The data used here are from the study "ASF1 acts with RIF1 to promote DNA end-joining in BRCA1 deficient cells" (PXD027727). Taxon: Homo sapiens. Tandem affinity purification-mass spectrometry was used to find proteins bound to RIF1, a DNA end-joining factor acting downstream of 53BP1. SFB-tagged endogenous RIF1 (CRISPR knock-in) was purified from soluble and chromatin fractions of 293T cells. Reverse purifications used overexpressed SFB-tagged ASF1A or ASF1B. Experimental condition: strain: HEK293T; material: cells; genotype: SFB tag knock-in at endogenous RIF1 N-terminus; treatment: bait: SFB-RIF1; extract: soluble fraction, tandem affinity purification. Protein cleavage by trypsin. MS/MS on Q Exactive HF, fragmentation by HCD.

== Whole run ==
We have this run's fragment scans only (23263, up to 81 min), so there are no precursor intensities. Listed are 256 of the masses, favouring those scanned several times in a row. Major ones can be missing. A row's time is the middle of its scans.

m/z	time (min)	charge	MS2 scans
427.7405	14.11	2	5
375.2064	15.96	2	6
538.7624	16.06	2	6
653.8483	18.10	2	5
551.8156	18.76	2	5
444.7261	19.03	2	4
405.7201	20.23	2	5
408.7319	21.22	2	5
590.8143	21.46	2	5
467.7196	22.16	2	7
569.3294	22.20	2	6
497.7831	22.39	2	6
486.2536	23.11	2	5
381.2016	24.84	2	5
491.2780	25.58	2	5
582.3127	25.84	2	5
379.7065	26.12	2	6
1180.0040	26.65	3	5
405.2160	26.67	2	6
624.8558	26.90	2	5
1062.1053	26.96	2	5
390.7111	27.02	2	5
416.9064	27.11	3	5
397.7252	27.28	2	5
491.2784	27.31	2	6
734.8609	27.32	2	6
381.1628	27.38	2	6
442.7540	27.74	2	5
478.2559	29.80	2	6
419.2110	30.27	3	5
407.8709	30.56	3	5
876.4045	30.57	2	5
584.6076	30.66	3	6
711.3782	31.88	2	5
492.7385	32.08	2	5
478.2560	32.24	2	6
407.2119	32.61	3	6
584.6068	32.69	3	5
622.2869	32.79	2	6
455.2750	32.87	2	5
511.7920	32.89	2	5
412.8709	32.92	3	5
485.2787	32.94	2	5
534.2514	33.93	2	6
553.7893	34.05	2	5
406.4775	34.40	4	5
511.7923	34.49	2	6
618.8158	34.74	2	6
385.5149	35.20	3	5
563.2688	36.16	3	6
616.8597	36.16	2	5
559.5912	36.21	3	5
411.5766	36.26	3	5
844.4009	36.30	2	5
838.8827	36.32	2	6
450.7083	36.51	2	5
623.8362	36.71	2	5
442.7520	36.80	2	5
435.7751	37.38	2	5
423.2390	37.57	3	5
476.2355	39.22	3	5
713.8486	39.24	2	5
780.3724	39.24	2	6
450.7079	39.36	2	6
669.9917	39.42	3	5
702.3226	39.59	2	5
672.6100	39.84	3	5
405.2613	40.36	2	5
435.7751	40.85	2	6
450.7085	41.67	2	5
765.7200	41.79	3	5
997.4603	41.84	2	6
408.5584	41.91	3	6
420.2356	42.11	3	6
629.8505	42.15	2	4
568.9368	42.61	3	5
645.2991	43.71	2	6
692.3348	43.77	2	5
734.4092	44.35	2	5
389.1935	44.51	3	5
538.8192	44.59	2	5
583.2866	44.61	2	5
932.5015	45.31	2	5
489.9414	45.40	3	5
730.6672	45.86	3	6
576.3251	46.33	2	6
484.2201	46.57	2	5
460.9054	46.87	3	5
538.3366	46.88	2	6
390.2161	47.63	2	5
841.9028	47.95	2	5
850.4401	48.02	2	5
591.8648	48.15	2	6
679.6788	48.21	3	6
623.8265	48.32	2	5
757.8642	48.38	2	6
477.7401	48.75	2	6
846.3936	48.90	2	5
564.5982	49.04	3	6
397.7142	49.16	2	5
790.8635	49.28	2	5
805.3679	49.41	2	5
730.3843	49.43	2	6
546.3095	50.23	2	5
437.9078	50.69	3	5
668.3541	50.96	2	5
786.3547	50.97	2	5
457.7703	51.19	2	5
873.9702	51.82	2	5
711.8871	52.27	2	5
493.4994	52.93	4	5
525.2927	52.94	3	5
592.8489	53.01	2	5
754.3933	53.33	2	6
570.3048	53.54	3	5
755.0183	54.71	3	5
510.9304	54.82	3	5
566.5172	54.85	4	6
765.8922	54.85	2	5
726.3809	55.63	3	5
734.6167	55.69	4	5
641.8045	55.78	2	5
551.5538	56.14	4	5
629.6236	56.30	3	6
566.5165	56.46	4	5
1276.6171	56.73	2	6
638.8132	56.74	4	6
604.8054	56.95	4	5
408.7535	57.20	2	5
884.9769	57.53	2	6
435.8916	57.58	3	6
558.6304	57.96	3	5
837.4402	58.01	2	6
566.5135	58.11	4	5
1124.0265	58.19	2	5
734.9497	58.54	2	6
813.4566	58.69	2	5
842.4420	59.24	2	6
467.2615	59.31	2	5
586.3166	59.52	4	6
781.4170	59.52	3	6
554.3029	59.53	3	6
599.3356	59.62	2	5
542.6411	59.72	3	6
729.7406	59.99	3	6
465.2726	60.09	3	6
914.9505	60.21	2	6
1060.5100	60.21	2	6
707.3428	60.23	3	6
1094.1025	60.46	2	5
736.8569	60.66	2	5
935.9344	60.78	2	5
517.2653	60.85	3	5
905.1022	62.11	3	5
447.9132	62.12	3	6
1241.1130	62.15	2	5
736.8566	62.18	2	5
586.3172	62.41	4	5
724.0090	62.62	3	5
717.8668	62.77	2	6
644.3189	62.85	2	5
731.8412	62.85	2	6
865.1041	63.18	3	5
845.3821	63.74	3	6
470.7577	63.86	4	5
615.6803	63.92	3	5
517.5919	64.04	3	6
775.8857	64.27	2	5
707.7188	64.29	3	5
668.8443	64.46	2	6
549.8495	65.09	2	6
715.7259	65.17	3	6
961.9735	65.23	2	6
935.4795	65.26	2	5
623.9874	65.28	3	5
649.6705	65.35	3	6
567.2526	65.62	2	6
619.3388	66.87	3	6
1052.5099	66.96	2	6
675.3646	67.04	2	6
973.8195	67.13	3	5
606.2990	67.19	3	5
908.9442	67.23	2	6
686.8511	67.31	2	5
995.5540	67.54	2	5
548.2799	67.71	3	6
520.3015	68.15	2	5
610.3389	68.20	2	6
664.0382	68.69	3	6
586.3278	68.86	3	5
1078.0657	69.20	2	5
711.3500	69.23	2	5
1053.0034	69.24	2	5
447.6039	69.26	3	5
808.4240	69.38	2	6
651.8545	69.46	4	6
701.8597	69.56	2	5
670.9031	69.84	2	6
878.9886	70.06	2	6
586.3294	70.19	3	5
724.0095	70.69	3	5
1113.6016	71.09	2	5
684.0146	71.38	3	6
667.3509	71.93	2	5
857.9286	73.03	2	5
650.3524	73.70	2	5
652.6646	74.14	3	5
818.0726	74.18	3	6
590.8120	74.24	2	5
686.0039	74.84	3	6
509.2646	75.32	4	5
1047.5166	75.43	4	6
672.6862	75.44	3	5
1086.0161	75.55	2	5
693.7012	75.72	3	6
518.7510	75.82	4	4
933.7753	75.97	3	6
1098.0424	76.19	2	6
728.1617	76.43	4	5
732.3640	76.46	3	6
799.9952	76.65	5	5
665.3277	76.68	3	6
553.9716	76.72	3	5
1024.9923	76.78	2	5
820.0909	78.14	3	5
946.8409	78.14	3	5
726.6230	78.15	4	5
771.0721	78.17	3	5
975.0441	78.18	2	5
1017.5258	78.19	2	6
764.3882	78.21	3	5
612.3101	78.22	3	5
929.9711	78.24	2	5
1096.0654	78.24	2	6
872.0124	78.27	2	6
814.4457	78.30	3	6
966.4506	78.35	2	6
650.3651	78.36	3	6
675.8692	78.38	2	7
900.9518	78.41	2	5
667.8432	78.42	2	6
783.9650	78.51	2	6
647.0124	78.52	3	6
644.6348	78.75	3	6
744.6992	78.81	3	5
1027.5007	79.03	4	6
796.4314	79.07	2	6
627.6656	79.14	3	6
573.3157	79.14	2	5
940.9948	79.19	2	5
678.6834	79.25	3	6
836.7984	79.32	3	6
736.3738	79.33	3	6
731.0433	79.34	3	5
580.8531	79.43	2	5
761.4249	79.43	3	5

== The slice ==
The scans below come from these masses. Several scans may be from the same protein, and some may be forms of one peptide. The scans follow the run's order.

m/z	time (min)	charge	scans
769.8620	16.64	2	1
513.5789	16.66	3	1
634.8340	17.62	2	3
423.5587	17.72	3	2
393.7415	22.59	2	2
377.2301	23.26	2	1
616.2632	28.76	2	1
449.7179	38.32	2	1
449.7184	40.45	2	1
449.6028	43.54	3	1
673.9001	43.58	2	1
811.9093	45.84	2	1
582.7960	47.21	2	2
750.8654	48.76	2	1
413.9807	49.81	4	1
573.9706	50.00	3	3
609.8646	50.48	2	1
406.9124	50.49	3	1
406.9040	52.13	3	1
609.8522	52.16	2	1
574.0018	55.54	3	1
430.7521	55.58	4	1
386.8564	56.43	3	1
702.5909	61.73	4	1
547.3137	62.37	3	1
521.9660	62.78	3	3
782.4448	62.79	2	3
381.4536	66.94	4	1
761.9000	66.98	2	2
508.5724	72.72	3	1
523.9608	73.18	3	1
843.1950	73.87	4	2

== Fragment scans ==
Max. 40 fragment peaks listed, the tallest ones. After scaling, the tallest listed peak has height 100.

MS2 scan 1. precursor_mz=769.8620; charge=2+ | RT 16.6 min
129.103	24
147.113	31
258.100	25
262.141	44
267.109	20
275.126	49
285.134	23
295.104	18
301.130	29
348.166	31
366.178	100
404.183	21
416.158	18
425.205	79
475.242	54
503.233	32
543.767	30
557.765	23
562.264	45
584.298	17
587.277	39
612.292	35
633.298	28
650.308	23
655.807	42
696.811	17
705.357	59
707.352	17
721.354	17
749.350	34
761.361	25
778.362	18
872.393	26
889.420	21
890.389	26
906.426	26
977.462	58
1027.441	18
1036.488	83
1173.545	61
Match: VEHHFQQAHYDK
Chance of being right: 0.99
Also possible: none
Fragment matches: 129.10: y1-H2O; 147.11: y1; 262.14: y2; 267.11: internal EH; 275.13: internal HH; 285.13: internal HF; 301.13: internal HY; 348.17: b3-H2O; 366.18: b3; 416.16: internal HYD; 425.21: y3; 475.24: a4; 503.23: b4; 557.77: b9^2; 562.26: y4; 587.28: y9^2; 633.30: y5; 650.31: b5; 655.81: y10^2; 696.81: b11^2; 761.36: y6; 778.36: b6; 872.39: y7-NH3; 889.42: y7; 906.43: b7; 977.46: b8; 1036.49: y8; 1173.55: y9

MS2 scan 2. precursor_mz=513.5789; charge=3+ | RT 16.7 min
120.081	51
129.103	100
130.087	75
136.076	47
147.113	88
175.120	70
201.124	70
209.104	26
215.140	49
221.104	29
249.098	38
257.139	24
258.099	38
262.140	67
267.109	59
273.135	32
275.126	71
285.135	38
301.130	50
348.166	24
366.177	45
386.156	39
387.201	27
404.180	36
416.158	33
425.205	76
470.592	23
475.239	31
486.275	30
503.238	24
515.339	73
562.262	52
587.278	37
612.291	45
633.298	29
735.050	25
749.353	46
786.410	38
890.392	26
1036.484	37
The same neutral mass as scan 1, at another charge and at about the same time. Shared peaks include that scan's b4, y1, y2, y3, y4, y5, y8 and y9^2.
Match: VEHHFQQAHYDK
Chance of being right: 0.99
Also possible: none
Fragment matches: 120.08: immonium F; 129.10: y1-H2O; 130.09: y1-NH3; 136.08: immonium Y; 147.11: y1; 201.12: a2; 262.14: y2; 348.17: b3-H2O; 366.18: b3; 416.16: internal HYD; 425.21: y3; 475.24: a4; 503.24: b4; 562.26: y4; 587.28: y9^2; 633.30: y5; 1036.48: y8

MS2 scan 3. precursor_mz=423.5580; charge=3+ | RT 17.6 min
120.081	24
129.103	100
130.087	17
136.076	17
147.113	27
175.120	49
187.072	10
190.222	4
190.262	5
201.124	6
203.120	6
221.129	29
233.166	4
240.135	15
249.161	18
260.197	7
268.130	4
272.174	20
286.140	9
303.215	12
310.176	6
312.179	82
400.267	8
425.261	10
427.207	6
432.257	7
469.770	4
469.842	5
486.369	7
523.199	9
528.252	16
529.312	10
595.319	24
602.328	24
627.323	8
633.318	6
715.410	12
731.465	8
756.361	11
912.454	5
Match: VKEGVEVTDHR
Chance of being right: 0.99
Also possible: none
Fragment matches: 175.12: y1; 268.13: internal EGV-H2O; 286.14: internal EGV; 312.18: y2; 427.21: y3; 528.25: y4; 627.32: y5; 756.36: y6; 912.45: y8

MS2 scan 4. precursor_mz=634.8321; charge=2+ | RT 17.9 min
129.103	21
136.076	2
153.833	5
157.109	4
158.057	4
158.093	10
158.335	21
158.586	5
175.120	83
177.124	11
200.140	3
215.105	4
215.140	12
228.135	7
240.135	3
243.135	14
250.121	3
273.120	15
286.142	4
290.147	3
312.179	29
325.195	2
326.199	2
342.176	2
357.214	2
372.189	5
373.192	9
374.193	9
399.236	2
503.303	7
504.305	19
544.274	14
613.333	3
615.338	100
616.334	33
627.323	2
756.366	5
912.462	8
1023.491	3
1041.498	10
Same neutral mass as scan 3, in a different charge state and at about the same time. Recurring here: scan 3's y1, y2, y5, y6 and y8.
Match: VKEGVEVTDHR
Chance of being right: 0.99
Also possible: none
Fragment matches: 157.11: y1-H2O; 158.09: y1-NH3; 175.12: y1; 286.14: internal EGV; 312.18: y2; 357.21: b3; 627.32: y5; 756.37: y6; 912.46: y8; 1023.49: y9-H2O; 1041.50: y9

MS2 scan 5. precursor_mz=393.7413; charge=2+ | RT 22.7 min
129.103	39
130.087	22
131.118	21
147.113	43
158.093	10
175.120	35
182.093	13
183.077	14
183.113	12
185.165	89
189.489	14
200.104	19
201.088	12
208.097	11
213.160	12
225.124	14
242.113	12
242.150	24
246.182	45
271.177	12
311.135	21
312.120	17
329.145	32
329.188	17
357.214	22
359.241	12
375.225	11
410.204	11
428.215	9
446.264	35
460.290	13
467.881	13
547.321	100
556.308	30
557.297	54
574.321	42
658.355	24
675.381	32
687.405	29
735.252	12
Match: VLQAEVK
Chance of being right: 0.99
Also possible: none
Fragment matches: 129.10: y1-H2O; 130.09: y1-NH3; 147.11: y1; 183.08: internal AE-H2O; 185.17: a2; 200.10: internal QA; 201.09: internal AE; 213.16: b2; 242.15: internal LQ; 246.18: y2; 311.14: internal QAE-H2O; 329.15: internal QAE; 357.21: y3-H2O; 375.23: y3; 428.22: internal QAEV; 446.26: y4; 556.31: y5-H2O; 557.30: y5-NH3; 574.32: y5; 687.41: y6

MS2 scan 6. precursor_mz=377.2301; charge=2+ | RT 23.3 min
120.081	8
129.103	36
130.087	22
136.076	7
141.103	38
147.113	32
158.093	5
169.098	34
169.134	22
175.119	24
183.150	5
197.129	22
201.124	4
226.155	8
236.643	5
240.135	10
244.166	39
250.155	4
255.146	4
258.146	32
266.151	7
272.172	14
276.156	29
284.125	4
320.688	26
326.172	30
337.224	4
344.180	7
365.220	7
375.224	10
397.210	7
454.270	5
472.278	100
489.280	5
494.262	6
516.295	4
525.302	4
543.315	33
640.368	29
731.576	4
Match: IPAPVEK
Chance of being right: 0.99
Also possible: none
Fragment matches: 129.10: y1-H2O; 130.09: y1-NH3; 141.10: internal PA-CO; 147.11: y1; 169.10: internal PA; 169.13: internal PV-CO; 183.15: a2; 197.13: internal PV; 236.64: y4^2; 258.15: y2-H2O; 266.15: internal PAP; 276.16: y2; 320.69: y6^2; 326.17: internal PVE; 365.22: internal PAPV; 375.22: y3; 397.21: internal APVE; 454.27: y4-H2O; 472.28: y4; 494.26: internal PAPVE; 525.30: y5-H2O; 543.32: y5; 640.37: y6

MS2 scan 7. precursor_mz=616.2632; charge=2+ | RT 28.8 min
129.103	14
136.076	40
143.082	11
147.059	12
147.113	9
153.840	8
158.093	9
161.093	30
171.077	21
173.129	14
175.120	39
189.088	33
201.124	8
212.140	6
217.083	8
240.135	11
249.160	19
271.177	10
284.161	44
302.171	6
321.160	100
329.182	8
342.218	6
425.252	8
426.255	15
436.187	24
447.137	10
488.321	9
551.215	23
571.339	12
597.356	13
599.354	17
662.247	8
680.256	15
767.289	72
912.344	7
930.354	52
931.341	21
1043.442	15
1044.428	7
Match: TSLYSEDDC[+71.0371]K
Chance of being right: 0.90
Also possible: none
Fragment matches: 129.10: y1-H2O; 136.08: immonium Y; 147.11: y1; 161.09: a2; 171.08: b2-H2O; 173.13: internal SL-CO; 189.09: b2; 201.12: internal SL; 217.08: internal SE; 284.16: b3-H2O; 302.17: b3; 321.16: y2; 436.19: y3; 447.14: internal SEDD; 551.22: y4; 662.25: y5-H2O; 680.26: y5; 767.29: y6; 912.34: y7-H2O; 930.35: y7; 1043.44: y8

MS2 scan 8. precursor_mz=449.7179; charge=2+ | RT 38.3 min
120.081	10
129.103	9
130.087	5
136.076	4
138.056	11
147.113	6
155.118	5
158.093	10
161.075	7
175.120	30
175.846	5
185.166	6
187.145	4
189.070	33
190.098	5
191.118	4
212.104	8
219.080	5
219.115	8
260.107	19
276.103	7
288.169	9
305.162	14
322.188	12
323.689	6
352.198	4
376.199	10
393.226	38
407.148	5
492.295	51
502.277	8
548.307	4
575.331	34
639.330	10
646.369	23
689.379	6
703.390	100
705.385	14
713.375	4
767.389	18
Match: MGAM(+15.99)VAFR
Chance of being right: 0.99
Also possible: none
Fragment matches: 120.08: immonium F; 158.09: y1-NH3; 161.08: a2; 175.12: y1; 189.07: b2; 191.12: internal AF-CO; 219.08: internal AM(+15.99); 219.12: internal AF; 260.11: b3; 276.10: internal GAM(+15.99); 305.16: y2-NH3; 322.19: y2; 376.20: y3-NH3; 393.23: y3; 492.30: y4; 575.33: y5-CH4SO; 639.33: y5; 646.37: y6-CH4SO; 703.39: y7-CH4SO; 767.39: y7

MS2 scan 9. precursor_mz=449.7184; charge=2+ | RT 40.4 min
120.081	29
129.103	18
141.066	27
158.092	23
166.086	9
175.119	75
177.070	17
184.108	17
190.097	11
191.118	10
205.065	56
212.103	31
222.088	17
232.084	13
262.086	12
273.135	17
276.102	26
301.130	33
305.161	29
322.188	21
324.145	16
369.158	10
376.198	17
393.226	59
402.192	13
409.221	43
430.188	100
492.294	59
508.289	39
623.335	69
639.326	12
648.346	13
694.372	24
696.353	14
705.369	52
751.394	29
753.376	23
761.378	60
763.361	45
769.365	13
The same precursor as scan 8, but 2 min later. A modification may sit on another residue here, which would move the fragments between the two sites. The peaks in common include that scan's y1, y2, y3 and y4.
Match: M(+15.99)GAMVAFR
Chance of being right: 0.99
Also possible: none
Fragment matches: 120.08: immonium F; 141.07: b2-CH4SO; 158.09: y1-NH3; 175.12: y1; 177.07: a2; 205.07: b2; 212.10: b3-CH4SO; 276.10: b3; 305.16: y2-NH3; 322.19: y2; 376.20: y7^2; 393.23: y3; 492.29: y4; 623.34: y5; 694.37: y6; 751.39: y7
Likely co-fragmented peptide: M(+15.99)GGMVSFR (2+, m/z 450.71): 262.09: b3; 409.22: y3; 508.29: y4; 639.33: y5; 696.35: y6; 753.38: y7

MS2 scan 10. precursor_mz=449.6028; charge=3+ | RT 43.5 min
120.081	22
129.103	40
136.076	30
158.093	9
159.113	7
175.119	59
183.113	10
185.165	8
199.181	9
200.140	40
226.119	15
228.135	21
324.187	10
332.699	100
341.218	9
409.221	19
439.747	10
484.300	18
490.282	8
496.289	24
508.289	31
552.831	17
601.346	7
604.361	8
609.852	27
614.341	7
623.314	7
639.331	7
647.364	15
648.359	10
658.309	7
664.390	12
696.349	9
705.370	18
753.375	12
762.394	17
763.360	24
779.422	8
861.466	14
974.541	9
Match: KNILVDYGLRR
Chance of being right: 0.99
Also possible: none
Fragment matches: 136.08: immonium Y; 158.09: y1-NH3; 175.12: y1; 200.14: internal NI-CO; 226.12: b2-NH3; 228.14: internal NI; 324.19: y5-NH3^2; 332.70: y5^2; 341.22: internal NIL; 439.75: y7^2; 484.30: y4-NH3; 490.28: internal YGLR; 496.29: y8^2; 552.83: y9^2; 609.85: y10^2; 647.36: y5-NH3; 664.39: y5; 762.39: y6-NH3; 779.42: y6; 861.47: y7-NH3; 974.54: y8-NH3

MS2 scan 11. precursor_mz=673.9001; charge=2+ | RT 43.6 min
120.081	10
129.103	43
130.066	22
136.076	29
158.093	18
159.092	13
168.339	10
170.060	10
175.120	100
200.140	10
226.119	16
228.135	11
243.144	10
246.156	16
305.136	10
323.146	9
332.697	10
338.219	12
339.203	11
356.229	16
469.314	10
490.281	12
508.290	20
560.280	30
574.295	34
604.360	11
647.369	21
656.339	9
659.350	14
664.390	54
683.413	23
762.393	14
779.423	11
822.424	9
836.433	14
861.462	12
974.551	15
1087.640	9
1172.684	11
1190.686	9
Same neutral mass as scan 10, at another charge and at about the same time. Recurring here: that scan's y1, y5, y5^2 and y6.
Match: KNILVDYGLRR
Chance of being right: 0.99
Also possible: none
Fragment matches: 136.08: immonium Y; 158.09: y1-NH3; 175.12: y1; 200.14: internal NI-CO; 226.12: b2-NH3; 228.14: internal NI; 243.14: b2; 332.70: y5^2; 338.22: b3-H2O; 339.20: b3-NH3; 356.23: b3; 469.31: b4; 490.28: internal YGLR; 647.37: y5-NH3; 664.39: y5; 683.41: b6; 762.39: y6-NH3; 779.42: y6; 861.46: y7-NH3; 974.55: y8-NH3; 1087.64: y9-NH3; 1172.68: b10

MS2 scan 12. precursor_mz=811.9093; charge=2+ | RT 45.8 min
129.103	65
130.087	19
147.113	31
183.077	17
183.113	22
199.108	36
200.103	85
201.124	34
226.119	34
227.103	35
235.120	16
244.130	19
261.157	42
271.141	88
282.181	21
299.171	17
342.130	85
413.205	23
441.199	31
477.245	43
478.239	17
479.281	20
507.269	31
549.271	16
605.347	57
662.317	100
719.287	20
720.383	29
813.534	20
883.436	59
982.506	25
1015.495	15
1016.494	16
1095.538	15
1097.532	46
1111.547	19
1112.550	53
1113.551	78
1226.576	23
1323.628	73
Match: ISVPEDVYDKGC[+71.0371]VK
Chance of being right: 0.90
Also possible: none
Fragment matches: 129.10: y1-H2O; 130.09: y1-NH3; 147.11: y1; 183.11: b2-H2O; 199.11: internal PE-CO; 201.12: b2; 227.10: internal PE; 244.13: internal DK; 282.18: b3-H2O; 342.13: internal PED; 413.21: internal SVPE; 441.20: internal VPED; 477.25: y4; 549.27: y9^2; 605.35: y5; 662.32: y11^2; 719.29: internal PEDVYD; 883.44: y7; 982.51: y8; 1097.53: y9; 1226.58: y10; 1323.63: y11

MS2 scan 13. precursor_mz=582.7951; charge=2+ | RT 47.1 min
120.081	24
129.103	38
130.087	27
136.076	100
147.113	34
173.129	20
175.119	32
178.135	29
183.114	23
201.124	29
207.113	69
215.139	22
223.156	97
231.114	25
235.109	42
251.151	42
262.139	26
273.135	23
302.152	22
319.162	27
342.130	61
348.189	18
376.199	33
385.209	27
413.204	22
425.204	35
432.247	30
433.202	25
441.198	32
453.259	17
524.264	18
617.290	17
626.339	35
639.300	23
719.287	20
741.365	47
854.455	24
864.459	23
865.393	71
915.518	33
Against scan 12, the neutral mass is about 458.23 Da lighter. Shared peaks include scan 12's b2 and y1. Shifted by that mass, divided by the ion's charge: that scan's y7 to 425.20 (y3 here), y9 to 639.30 (y5 here), y11 to 865.39 (y7 here), y11^2 to 433.20 (y7^2 here).
Match: ISVPEDVYDK
Chance of being right: 0.99
Also possible: none
Fragment matches: 129.10: y1-H2O; 130.09: y1-NH3; 136.08: immonium Y; 147.11: y1; 173.13: a2; 183.11: b2-H2O; 201.12: b2; 262.14: y2; 342.13: internal PED; 413.20: internal SVPE; 425.20: y3; 433.20: y7^2; 441.20: internal VPED; 639.30: y5; 719.29: internal PEDVYD; 865.39: y7

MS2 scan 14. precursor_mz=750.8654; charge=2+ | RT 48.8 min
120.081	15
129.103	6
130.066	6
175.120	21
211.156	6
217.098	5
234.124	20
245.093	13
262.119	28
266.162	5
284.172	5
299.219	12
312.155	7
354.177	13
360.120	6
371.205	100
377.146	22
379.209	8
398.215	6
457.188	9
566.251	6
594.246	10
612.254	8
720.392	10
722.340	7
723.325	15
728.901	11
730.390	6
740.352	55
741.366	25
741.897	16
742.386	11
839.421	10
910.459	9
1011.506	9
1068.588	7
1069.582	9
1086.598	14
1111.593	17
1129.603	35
Match: NFDLTAVPC[+71.0371]ANHK
Chance of being right: 0.90
Also possible: none
Fragment matches: 120.08: immonium F; 129.10: y1-H2O; 234.12: a2; 245.09: b2-NH3; 262.12: b2; 266.16: y2-H2O; 284.17: y2; 360.12: b3-NH3; 377.15: b3; 398.22: y3; 457.19: internal PC[+71.0371]AN; 594.25: internal PC[+71.0371]ANH; 723.33: y6-NH3; 740.35: y6; 839.42: y7; 910.46: y8; 1011.51: y9

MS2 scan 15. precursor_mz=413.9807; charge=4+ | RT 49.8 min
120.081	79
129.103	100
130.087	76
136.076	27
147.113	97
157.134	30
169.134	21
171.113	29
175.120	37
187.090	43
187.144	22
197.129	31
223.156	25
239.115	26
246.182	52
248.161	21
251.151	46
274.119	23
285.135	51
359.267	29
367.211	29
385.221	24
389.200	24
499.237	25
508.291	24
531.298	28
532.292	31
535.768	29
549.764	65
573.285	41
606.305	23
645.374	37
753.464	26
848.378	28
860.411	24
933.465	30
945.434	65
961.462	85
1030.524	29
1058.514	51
Match: VPTMRPSMSGLHLVK
Chance of being right: 0.90
Also possible: none
Fragment matches: 129.10: y1-H2O; 130.09: y1-NH3; 147.11: y1; 169.13: a2; 197.13: b2; 246.18: y2; 359.27: y3; 389.20: internal TMR; 753.46: y7

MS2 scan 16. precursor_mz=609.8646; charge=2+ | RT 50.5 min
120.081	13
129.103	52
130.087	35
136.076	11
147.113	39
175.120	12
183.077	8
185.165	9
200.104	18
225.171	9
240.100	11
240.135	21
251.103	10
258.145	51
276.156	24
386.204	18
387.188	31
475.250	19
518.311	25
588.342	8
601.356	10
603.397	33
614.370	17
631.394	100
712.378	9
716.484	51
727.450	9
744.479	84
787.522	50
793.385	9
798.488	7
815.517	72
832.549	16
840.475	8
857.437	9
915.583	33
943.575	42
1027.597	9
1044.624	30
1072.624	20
Match: RITFLIAQEK
Chance of being right: 0.99
Also possible: none
Fragment matches: 120.08: immonium F; 129.10: y1-H2O; 130.09: y1-NH3; 147.11: y1; 200.10: internal AQ; 258.15: y2-H2O; 276.16: y2; 386.20: y3-H2O; 387.19: y3-NH3; 475.25: y4; 518.31: b4; 588.34: y5; 601.36: parent-NH3^2; 603.40: a5; 614.37: b5-NH3; 631.39: b5; 716.48: a6; 727.45: b6-NH3; 744.48: b6; 787.52: a7; 798.49: b7-NH3; 815.52: b7; 915.58: a8; 943.58: b8; 1044.62: a9; 1072.62: b9

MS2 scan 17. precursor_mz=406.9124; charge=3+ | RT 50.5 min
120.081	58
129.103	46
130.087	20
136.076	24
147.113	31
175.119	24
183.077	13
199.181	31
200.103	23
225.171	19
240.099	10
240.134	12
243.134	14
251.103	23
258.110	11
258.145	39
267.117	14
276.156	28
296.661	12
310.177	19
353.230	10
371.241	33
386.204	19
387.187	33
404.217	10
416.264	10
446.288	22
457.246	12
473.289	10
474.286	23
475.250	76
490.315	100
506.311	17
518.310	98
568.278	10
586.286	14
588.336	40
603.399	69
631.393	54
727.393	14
Same neutral mass as scan 16, at another charge and at about the same time. The peaks in common include scan 16's b4, b5, y1, y2, y4 and y5.
Match: RITFLIAQEK
Chance of being right: 0.99
Also possible: none
Fragment matches: 120.08: immonium F; 129.10: y1-H2O; 130.09: y1-NH3; 147.11: y1; 200.10: internal AQ; 240.10: internal QE-H2O; 258.11: internal QE; 258.15: y2-H2O; 276.16: y2; 353.23: b3-H2O; 371.24: b3; 386.20: y3-H2O; 387.19: y3-NH3; 404.22: y3; 457.25: y4-H2O; 475.25: y4; 490.32: a4; 518.31: b4; 588.34: y5; 603.40: a5; 631.39: b5

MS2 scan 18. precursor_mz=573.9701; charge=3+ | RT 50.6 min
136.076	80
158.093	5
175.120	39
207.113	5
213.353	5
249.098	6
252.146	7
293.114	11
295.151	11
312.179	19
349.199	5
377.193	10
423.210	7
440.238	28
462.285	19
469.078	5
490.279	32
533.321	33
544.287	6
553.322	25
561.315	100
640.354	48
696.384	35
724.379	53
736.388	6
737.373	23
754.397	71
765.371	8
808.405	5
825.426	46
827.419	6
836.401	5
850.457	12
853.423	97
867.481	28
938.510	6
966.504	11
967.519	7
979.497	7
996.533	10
Match: RGYIAYELNSLQHR
Chance of being right: 0.99
Also possible: none
Fragment matches: 136.08: immonium Y; 158.09: y1-NH3; 175.12: y1; 293.11: internal YE; 295.15: y2-NH3; 312.18: y2; 349.20: a3; 377.19: b3; 423.21: y3-NH3; 440.24: y3; 462.29: a4; 490.28: b4; 533.32: a5; 544.29: b5-NH3; 553.32: y4; 561.32: b5; 640.35: y5; 696.38: a6; 724.38: b6; 736.39: y6-H2O; 737.37: y6-NH3; 754.40: y6; 825.43: a7; 836.40: b7-NH3; 850.46: y7-NH3; 853.42: b7; 867.48: y7; 938.51: a8; 966.50: b8; 979.50: y8-NH3; 996.53: y8

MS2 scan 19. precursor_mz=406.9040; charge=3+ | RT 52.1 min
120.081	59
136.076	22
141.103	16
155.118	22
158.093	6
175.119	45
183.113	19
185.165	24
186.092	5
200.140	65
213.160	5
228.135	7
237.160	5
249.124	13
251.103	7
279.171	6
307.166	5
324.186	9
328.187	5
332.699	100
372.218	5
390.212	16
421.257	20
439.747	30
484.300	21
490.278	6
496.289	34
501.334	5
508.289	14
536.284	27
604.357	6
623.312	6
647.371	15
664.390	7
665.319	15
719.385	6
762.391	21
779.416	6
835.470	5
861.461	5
Compared with scan 11, this peptide measures about 128.10 Da lighter. Recurring here: scan 11's y1, y5, y5^2 and y6. Shifted by that mass: that scan's b3 to 228.14 (b2 here).
Match: NILVDYGLRR
Chance of being right: 0.99
Also possible: none
Fragment matches: 136.08: immonium Y; 158.09: y1-NH3; 175.12: y1; 185.17: internal LV-CO; 200.14: a2; 213.16: internal LV; 228.14: b2; 328.19: internal LVD; 332.70: y5^2; 390.21: y6^2; 439.75: y7^2; 484.30: y4-NH3; 490.28: internal YGLR; 496.29: y8^2; 664.39: y5; 762.39: y6-NH3; 779.42: y6; 861.46: y7-NH3

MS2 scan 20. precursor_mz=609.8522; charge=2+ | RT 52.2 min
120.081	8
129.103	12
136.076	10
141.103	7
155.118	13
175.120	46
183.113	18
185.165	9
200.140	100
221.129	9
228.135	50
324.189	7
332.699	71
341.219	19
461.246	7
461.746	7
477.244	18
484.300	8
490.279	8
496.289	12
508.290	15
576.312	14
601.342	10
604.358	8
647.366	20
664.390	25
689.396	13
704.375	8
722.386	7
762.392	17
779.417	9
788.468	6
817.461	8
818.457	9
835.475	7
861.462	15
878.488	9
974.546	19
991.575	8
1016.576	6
Same neutral mass as scan 19, in a different charge state and at about the same time. The peaks in common include that scan's b2, y1, y5, y5^2, y6 and y8^2.
Match: NILVDYGLRR
Chance of being right: 0.99
Also possible: none
Fragment matches: 136.08: immonium Y; 175.12: y1; 200.14: a2; 228.14: b2; 332.70: y5^2; 341.22: b3; 484.30: y4-NH3; 490.28: internal YGLR; 496.29: y8^2; 601.34: parent-NH3^2; 647.37: y5-NH3; 664.39: y5; 762.39: y6-NH3; 779.42: y6; 861.46: y7-NH3; 878.49: y7; 974.55: y8-NH3; 991.58: y8

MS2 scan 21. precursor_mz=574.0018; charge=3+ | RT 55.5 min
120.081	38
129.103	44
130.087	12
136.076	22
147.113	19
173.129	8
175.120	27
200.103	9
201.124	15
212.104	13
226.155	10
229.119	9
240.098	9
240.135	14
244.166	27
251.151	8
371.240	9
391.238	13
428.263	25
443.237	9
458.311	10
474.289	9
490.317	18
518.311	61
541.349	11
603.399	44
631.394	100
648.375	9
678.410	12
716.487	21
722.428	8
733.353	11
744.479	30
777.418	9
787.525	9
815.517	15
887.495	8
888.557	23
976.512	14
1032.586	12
Against scan 17, the neutral mass is about 501.27 Da heavier. Recurring here: scan 17's b3, b4, b5 and y1. Shifted by that mass: that scan's y2 to 777.42 (y6 here), y4 to 976.51 (y8 here).
Match: RITFLIAQEKEFPK
Chance of being right: 0.99
Also possible: none
Fragment matches: 120.08: immonium F; 129.10: y1-H2O; 130.09: y1-NH3; 147.11: y1; 200.10: internal AQ; 226.16: y2-H2O; 244.17: y2; 371.24: b3; 391.24: y3; 490.32: a4; 518.31: b4; 603.40: a5; 631.39: b5; 648.38: y5; 716.49: a6; 744.48: b6; 777.42: y6; 787.53: a7; 815.52: b7; 976.51: y8

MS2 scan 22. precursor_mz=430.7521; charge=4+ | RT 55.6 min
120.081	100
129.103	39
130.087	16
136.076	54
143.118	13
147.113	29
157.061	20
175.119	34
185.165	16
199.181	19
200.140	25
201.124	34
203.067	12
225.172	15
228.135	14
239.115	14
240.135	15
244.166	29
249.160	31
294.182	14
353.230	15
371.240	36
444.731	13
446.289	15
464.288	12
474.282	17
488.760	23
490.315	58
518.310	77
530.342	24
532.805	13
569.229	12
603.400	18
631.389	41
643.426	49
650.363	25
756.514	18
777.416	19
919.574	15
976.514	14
Same neutral mass as scan 21, in a different charge state and at about the same time. The peaks in common include that scan's b3, b4, b5, y1, y2, y6 and y8.
Match: RITFLIAQEKEFPK
Chance of being right: 0.99
Also possible: none
Fragment matches: 120.08: immonium F; 129.10: y1-H2O; 130.09: y1-NH3; 147.11: y1; 244.17: y2; 353.23: b3-H2O; 371.24: b3; 444.73: y7-NH3^2; 488.76: y8^2; 490.32: a4; 518.31: b4; 603.40: a5; 631.39: b5; 777.42: y6; 976.51: y8

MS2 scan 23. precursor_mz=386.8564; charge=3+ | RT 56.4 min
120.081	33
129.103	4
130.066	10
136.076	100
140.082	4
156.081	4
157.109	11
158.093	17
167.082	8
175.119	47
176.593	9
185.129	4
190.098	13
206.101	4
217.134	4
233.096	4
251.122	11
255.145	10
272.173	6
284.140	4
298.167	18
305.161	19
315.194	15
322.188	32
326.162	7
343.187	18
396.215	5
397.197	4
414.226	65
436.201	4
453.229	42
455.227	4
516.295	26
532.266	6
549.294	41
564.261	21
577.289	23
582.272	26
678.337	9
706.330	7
Match: RWAYEMFR
Chance of being right: 0.99
Also possible: none
Fragment matches: 120.08: immonium F; 136.08: immonium Y; 157.11: y1-H2O; 158.09: y1-NH3; 175.12: y1; 305.16: y2-NH3; 315.19: a2; 322.19: y2; 326.16: b2-NH3; 343.19: b2; 396.22: b3-H2O; 397.20: b3-NH3; 414.23: b3; 436.20: y3-NH3; 453.23: y3; 549.29: a4; 564.26: y4-H2O; 577.29: b4; 582.27: y4; 678.34: a5; 706.33: b5

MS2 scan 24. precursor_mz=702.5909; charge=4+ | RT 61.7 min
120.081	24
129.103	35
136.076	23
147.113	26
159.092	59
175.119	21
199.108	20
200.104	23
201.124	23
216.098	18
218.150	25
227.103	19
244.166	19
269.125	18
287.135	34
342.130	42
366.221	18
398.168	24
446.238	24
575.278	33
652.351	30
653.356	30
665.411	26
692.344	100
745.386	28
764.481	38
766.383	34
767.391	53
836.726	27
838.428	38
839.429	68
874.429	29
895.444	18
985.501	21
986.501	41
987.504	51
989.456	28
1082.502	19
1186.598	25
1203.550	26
Match: ISVPEDVYDKGC[+71.0371]VKDVDEGLEAAER
Chance of being right: 0.90
Also possible: none
Fragment matches: 136.08: immonium Y; 175.12: y1; 201.12: b2; 287.14: y2-NH3; 342.13: internal PED; 446.24: y4; 575.28: y5; 745.39: y7; 836.73: y22^3; 874.43: y8; 895.44: y16^2; 989.46: y9; 1203.55: y11

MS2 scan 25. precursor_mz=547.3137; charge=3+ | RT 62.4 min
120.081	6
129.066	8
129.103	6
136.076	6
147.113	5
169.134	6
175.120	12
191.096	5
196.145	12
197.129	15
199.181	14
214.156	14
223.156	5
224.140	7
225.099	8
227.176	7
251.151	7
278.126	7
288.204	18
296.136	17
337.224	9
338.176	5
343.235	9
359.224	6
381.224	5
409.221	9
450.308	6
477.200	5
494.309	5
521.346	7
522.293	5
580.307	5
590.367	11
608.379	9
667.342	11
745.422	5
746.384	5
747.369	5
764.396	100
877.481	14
Match: QILIASHLPSYELR
Chance of being right: 0.90
Also possible: none
Fragment matches: 136.08: immonium Y; 175.12: y1; 199.18: internal IL-CO; 214.16: a2; 223.16: internal HL-CO; 224.14: b2-H2O; 225.10: internal SH; 227.18: internal IL; 251.15: internal HL; 278.13: internal ASH-H2O; 288.20: y2; 296.14: internal ASH; 337.22: b3-H2O; 409.22: internal IASH; 450.31: b4-H2O; 477.20: internal PSYE; 521.35: b5-H2O; 580.31: y4; 608.38: b6-H2O; 667.34: y5; 746.38: y6-H2O; 747.37: y6-NH3; 764.40: y6; 877.48: y7

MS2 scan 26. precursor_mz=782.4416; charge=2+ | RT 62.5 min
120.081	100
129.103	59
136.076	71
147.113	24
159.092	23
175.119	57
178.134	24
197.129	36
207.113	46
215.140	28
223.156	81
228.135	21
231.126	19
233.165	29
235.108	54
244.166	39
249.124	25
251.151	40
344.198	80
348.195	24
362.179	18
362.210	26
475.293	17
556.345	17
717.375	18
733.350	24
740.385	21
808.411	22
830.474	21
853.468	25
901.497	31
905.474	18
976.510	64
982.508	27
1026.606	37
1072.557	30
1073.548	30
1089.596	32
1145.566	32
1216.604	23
Compared with scan 22, the neutral mass is about 156.11 Da lighter. The peaks in common include scan 22's y1, y2 and y8.
Match: ITFLIAQEKEFPK
Chance of being right: 0.99
Also possible: none
Fragment matches: 120.08: immonium F; 129.10: y1-H2O; 147.11: y1; 197.13: b2-H2O; 215.14: b2; 244.17: y2; 344.20: b3-H2O; 362.21: b3; 475.29: b4; 905.47: y7; 976.51: y8; 1026.61: b9-H2O; 1089.60: y9

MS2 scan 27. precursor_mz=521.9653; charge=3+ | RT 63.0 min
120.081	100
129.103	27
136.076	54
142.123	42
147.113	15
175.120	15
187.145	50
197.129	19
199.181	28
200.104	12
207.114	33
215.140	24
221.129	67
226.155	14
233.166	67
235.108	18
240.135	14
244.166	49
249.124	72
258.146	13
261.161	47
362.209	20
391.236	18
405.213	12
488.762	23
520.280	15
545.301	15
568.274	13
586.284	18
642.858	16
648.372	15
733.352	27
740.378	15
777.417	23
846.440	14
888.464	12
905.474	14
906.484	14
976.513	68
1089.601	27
Same neutral mass as scan 26, at another charge. Shared peaks include that scan's b2, b3, y1, y2, y7, y8 and y9.
Match: ITFLIAQEKEFPK
Chance of being right: 0.99
Also possible: none
Fragment matches: 120.08: immonium F; 129.10: y1-H2O; 147.11: y1; 187.15: a2; 197.13: b2-H2O; 200.10: internal AQ; 215.14: b2; 221.13: internal TF-CO; 226.16: y2-H2O; 233.17: internal FL-CO; 240.14: internal EK-H2O; 244.17: y2; 249.12: internal TF; 258.15: internal EK; 261.16: internal FL; 362.21: b3; 391.24: y3; 405.21: internal KEF; 488.76: y8^2; 520.28: y4; 545.30: y9^2; 648.37: y5; 777.42: y6; 905.47: y7; 906.48: y7 isotope; 976.51: y8; 1089.60: y9

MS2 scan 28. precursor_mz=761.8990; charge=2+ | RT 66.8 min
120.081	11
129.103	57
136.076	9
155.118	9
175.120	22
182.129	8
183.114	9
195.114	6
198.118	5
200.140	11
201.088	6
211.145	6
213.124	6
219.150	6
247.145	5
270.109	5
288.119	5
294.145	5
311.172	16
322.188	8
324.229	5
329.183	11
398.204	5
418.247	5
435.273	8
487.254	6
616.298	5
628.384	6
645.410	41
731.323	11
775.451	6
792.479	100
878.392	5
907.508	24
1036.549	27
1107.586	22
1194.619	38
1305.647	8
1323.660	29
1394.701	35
Match: KAESAEDFPILFR
Chance of being right: 0.99
Also possible: none
Fragment matches: 120.08: immonium F; 175.12: y1; 182.13: b2-H2O; 183.11: b2-NH3; 200.14: b2; 201.09: internal AE; 211.15: internal PI; 270.11: internal AES-H2O; 288.12: internal AES; 311.17: b3-H2O; 322.19: y2; 324.23: internal PIL; 329.18: b3; 398.20: b4-H2O; 418.25: y3-NH3; 435.27: y3; 487.25: b5; 616.30: b6; 628.38: y5-NH3; 645.41: y5; 731.32: b7; 775.45: y6-NH3; 792.48: y6; 878.39: b8; 907.51: y7; 1036.55: y8; 1107.59: y9; 1194.62: y10; 1305.65: y11-H2O; 1323.66: y11; 1394.70: y12

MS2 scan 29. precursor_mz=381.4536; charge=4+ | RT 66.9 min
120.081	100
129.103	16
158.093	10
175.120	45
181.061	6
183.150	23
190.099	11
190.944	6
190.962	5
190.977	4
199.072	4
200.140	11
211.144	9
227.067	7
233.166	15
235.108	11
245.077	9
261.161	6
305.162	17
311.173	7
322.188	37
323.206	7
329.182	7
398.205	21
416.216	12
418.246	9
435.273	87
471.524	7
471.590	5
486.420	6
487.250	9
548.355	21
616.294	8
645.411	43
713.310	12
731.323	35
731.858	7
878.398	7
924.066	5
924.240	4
Same neutral mass as scan 28, in a different charge state and at about the same time. Shared peaks include that scan's b5, b6, b7, b8, y1, y2, y3 and y5.
Match: KAESAEDFPILFR
Chance of being right: 0.99
Also possible: none
Fragment matches: 120.08: immonium F; 158.09: y1-NH3; 175.12: y1; 183.15: internal PI-CO; 200.14: b2; 211.14: internal PI; 227.07: internal ED-H2O; 233.17: internal LF-CO; 245.08: internal ED; 261.16: internal LF; 305.16: y2-NH3; 311.17: b3-H2O; 322.19: y2; 323.21: y5^2; 329.18: b3; 398.21: b4-H2O; 416.22: b4; 418.25: y3-NH3; 435.27: y3; 487.25: b5; 548.36: y4; 616.29: b6; 645.41: y5; 713.31: b7-H2O; 731.32: b7; 878.40: b8

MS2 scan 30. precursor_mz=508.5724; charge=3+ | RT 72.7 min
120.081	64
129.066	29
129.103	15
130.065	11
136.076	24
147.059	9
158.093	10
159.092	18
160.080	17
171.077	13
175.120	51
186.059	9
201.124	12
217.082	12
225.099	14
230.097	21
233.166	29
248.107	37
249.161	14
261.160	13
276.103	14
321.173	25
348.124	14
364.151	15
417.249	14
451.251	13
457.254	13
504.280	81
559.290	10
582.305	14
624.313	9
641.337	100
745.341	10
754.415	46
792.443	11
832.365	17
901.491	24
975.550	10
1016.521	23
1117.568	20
Match: TC[+71.0371]MTDFLHSLER
Chance of being right: 0.90
Also possible: none
Fragment matches: 120.08: immonium F; 158.09: y1-NH3; 175.12: y1; 201.12: internal SL; 217.08: internal TD; 225.10: internal HS; 233.17: internal FL-CO; 248.11: a2; 261.16: internal FL; 276.10: b2; 321.17: y5^2; 348.12: internal MTD; 364.15: internal TDF; 417.25: y3; 451.25: y7^2; 504.28: y4; 559.29: y9^2; 624.31: y5-NH3; 641.34: y5; 754.42: y6; 901.49: y7; 1016.52: y8; 1117.57: y9

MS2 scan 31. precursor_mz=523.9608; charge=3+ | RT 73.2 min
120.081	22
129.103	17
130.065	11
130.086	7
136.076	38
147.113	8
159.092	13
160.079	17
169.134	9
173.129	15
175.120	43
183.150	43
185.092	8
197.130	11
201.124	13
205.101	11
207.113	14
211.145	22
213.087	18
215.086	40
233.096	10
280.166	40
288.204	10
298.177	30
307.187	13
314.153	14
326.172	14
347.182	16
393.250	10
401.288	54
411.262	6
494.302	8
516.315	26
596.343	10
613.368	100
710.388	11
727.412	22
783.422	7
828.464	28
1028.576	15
Match: MTVPISITNPDLLR
Chance of being right: 0.99
Also possible: none
Fragment matches: 169.13: internal VP-CO; 173.13: internal TV-CO; 175.12: y1; 183.15: internal PI-CO; 185.09: internal PD-CO; 197.13: internal VP; 201.12: internal TV; 205.10: a2; 211.15: internal PI; 213.09: internal PD; 215.09: b2-H2O; 233.10: b2; 280.17: internal TVP-H2O; 288.20: y2; 298.18: internal TVP; 307.19: y5^2; 314.15: b3-H2O; 326.17: internal PDL; 401.29: y3; 411.26: internal TVPI; 516.32: y4; 596.34: y5-NH3; 613.37: y5; 710.39: y6-NH3; 727.41: y6; 828.46: y7; 1028.58: y9

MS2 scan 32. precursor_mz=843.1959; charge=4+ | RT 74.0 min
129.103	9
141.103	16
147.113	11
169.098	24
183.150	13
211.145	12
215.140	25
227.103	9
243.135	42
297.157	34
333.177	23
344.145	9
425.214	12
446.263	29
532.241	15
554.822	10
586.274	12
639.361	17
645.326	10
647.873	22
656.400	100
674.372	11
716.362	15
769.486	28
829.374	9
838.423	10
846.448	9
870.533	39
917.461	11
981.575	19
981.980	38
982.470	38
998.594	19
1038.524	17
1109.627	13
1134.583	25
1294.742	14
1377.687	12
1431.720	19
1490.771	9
Match: LELDDPSKVHPAEPFTGELPAQQTLPILGEK
Chance of being right: 0.99
Also possible: none
Fragment matches: 129.10: y1-H2O; 141.10: internal PA-CO; 147.11: y1; 169.10: internal PA; 183.15: internal LP-CO; 211.15: internal LP; 215.14: a2; 227.10: internal EP; 243.14: b2; 297.16: internal PAQ; 333.18: y3; 344.15: internal LDD; 425.21: internal PAQQ; 446.26: y4; 532.24: internal PFTGE; 554.82: y10-H2O^2; 586.27: b5; 645.33: internal PFTGEL; 647.87: y12^2; 656.40: y6; 716.36: b13^2; 769.49: y7; 838.42: b15^2; 870.53: y8; 917.46: b17^2; 981.98: b18^2; 998.59: y9; 1038.52: b19^2; 1109.63: y10-NH3; 1134.58: b10; 1294.74: y12; 1431.72: b13

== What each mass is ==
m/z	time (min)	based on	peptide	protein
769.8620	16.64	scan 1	VEHHFQQAHYDK	ACACB
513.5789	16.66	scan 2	VEHHFQQAHYDK	ACACB
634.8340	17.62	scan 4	VKEGVEVTDHR	ACACB
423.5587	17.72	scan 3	VKEGVEVTDHR	ACACB
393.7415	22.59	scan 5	VLQAEVK	ACACB
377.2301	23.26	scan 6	IPAPVEK	ACACB
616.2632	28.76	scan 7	TSLYSEDDC[+71.0371]K	ACACB
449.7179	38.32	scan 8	MGAM(+15.99)VAFR	ACACB
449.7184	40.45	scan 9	M(+15.99)GAMVAFR	ACACB
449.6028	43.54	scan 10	KNILVDYGLRR	ACACB
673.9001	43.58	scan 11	KNILVDYGLRR	ACACB
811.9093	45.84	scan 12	ISVPEDVYDKGC[+71.0371]VK	ACACB
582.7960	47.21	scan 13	ISVPEDVYDK	ACACB
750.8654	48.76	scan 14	NFDLTAVPC[+71.0371]ANHK	ACACB
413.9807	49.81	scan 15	VPTMRPSMSGLHLVK	ACACB
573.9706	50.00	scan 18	RGYIAYELNSLQHR	ACACB
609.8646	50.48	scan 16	RITFLIAQEK	ACACB
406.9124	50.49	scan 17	RITFLIAQEK	ACACB
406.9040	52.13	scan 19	NILVDYGLRR	ACACB
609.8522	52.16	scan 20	NILVDYGLRR	ACACB
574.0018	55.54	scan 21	RITFLIAQEKEFPK	ACACB
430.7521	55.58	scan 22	RITFLIAQEKEFPK	ACACB
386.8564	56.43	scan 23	RWAYEMFR	ACACB
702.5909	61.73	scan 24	ISVPEDVYDKGC[+71.0371]VKDVDEGLEAAER	ACACB
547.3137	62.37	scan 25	QILIASHLPSYELR	ACACB
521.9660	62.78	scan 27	ITFLIAQEKEFPK	ACACB
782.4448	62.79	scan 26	ITFLIAQEKEFPK	ACACB
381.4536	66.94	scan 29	KAESAEDFPILFR	ACACB
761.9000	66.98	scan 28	KAESAEDFPILFR	ACACB
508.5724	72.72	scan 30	TC[+71.0371]MTDFLHSLER	ACACB
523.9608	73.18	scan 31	MTVPISITNPDLLR	ACACB
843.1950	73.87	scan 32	LELDDPSKVHPAEPFTGELPAQQTLPILGEK	ACACB

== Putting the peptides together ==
- Scans 1, 2, 3, 4, 5, 6, 7, 8, 9, 10, 11, 12, 13, 14, 15, 16, 17, 18, 19, 20, 21, 22, 23, 24, 25, 26, 27, 28, 29, 30, 31 and 32: 23 peptides of Acetyl-CoA carboxylase 2 (ACACB, O00763). These scans cover residues 214-228, 281-288, 422-446, 466-478, 789-800, 961-991, 1053-1059, 1140-1151, 1226-1239, 1299-1312, 1335-1348, 1366-1373, 1404-1413, 1450-1473, 1507-1519, 1529-1539 and 1627-1633 of its 2458 residues.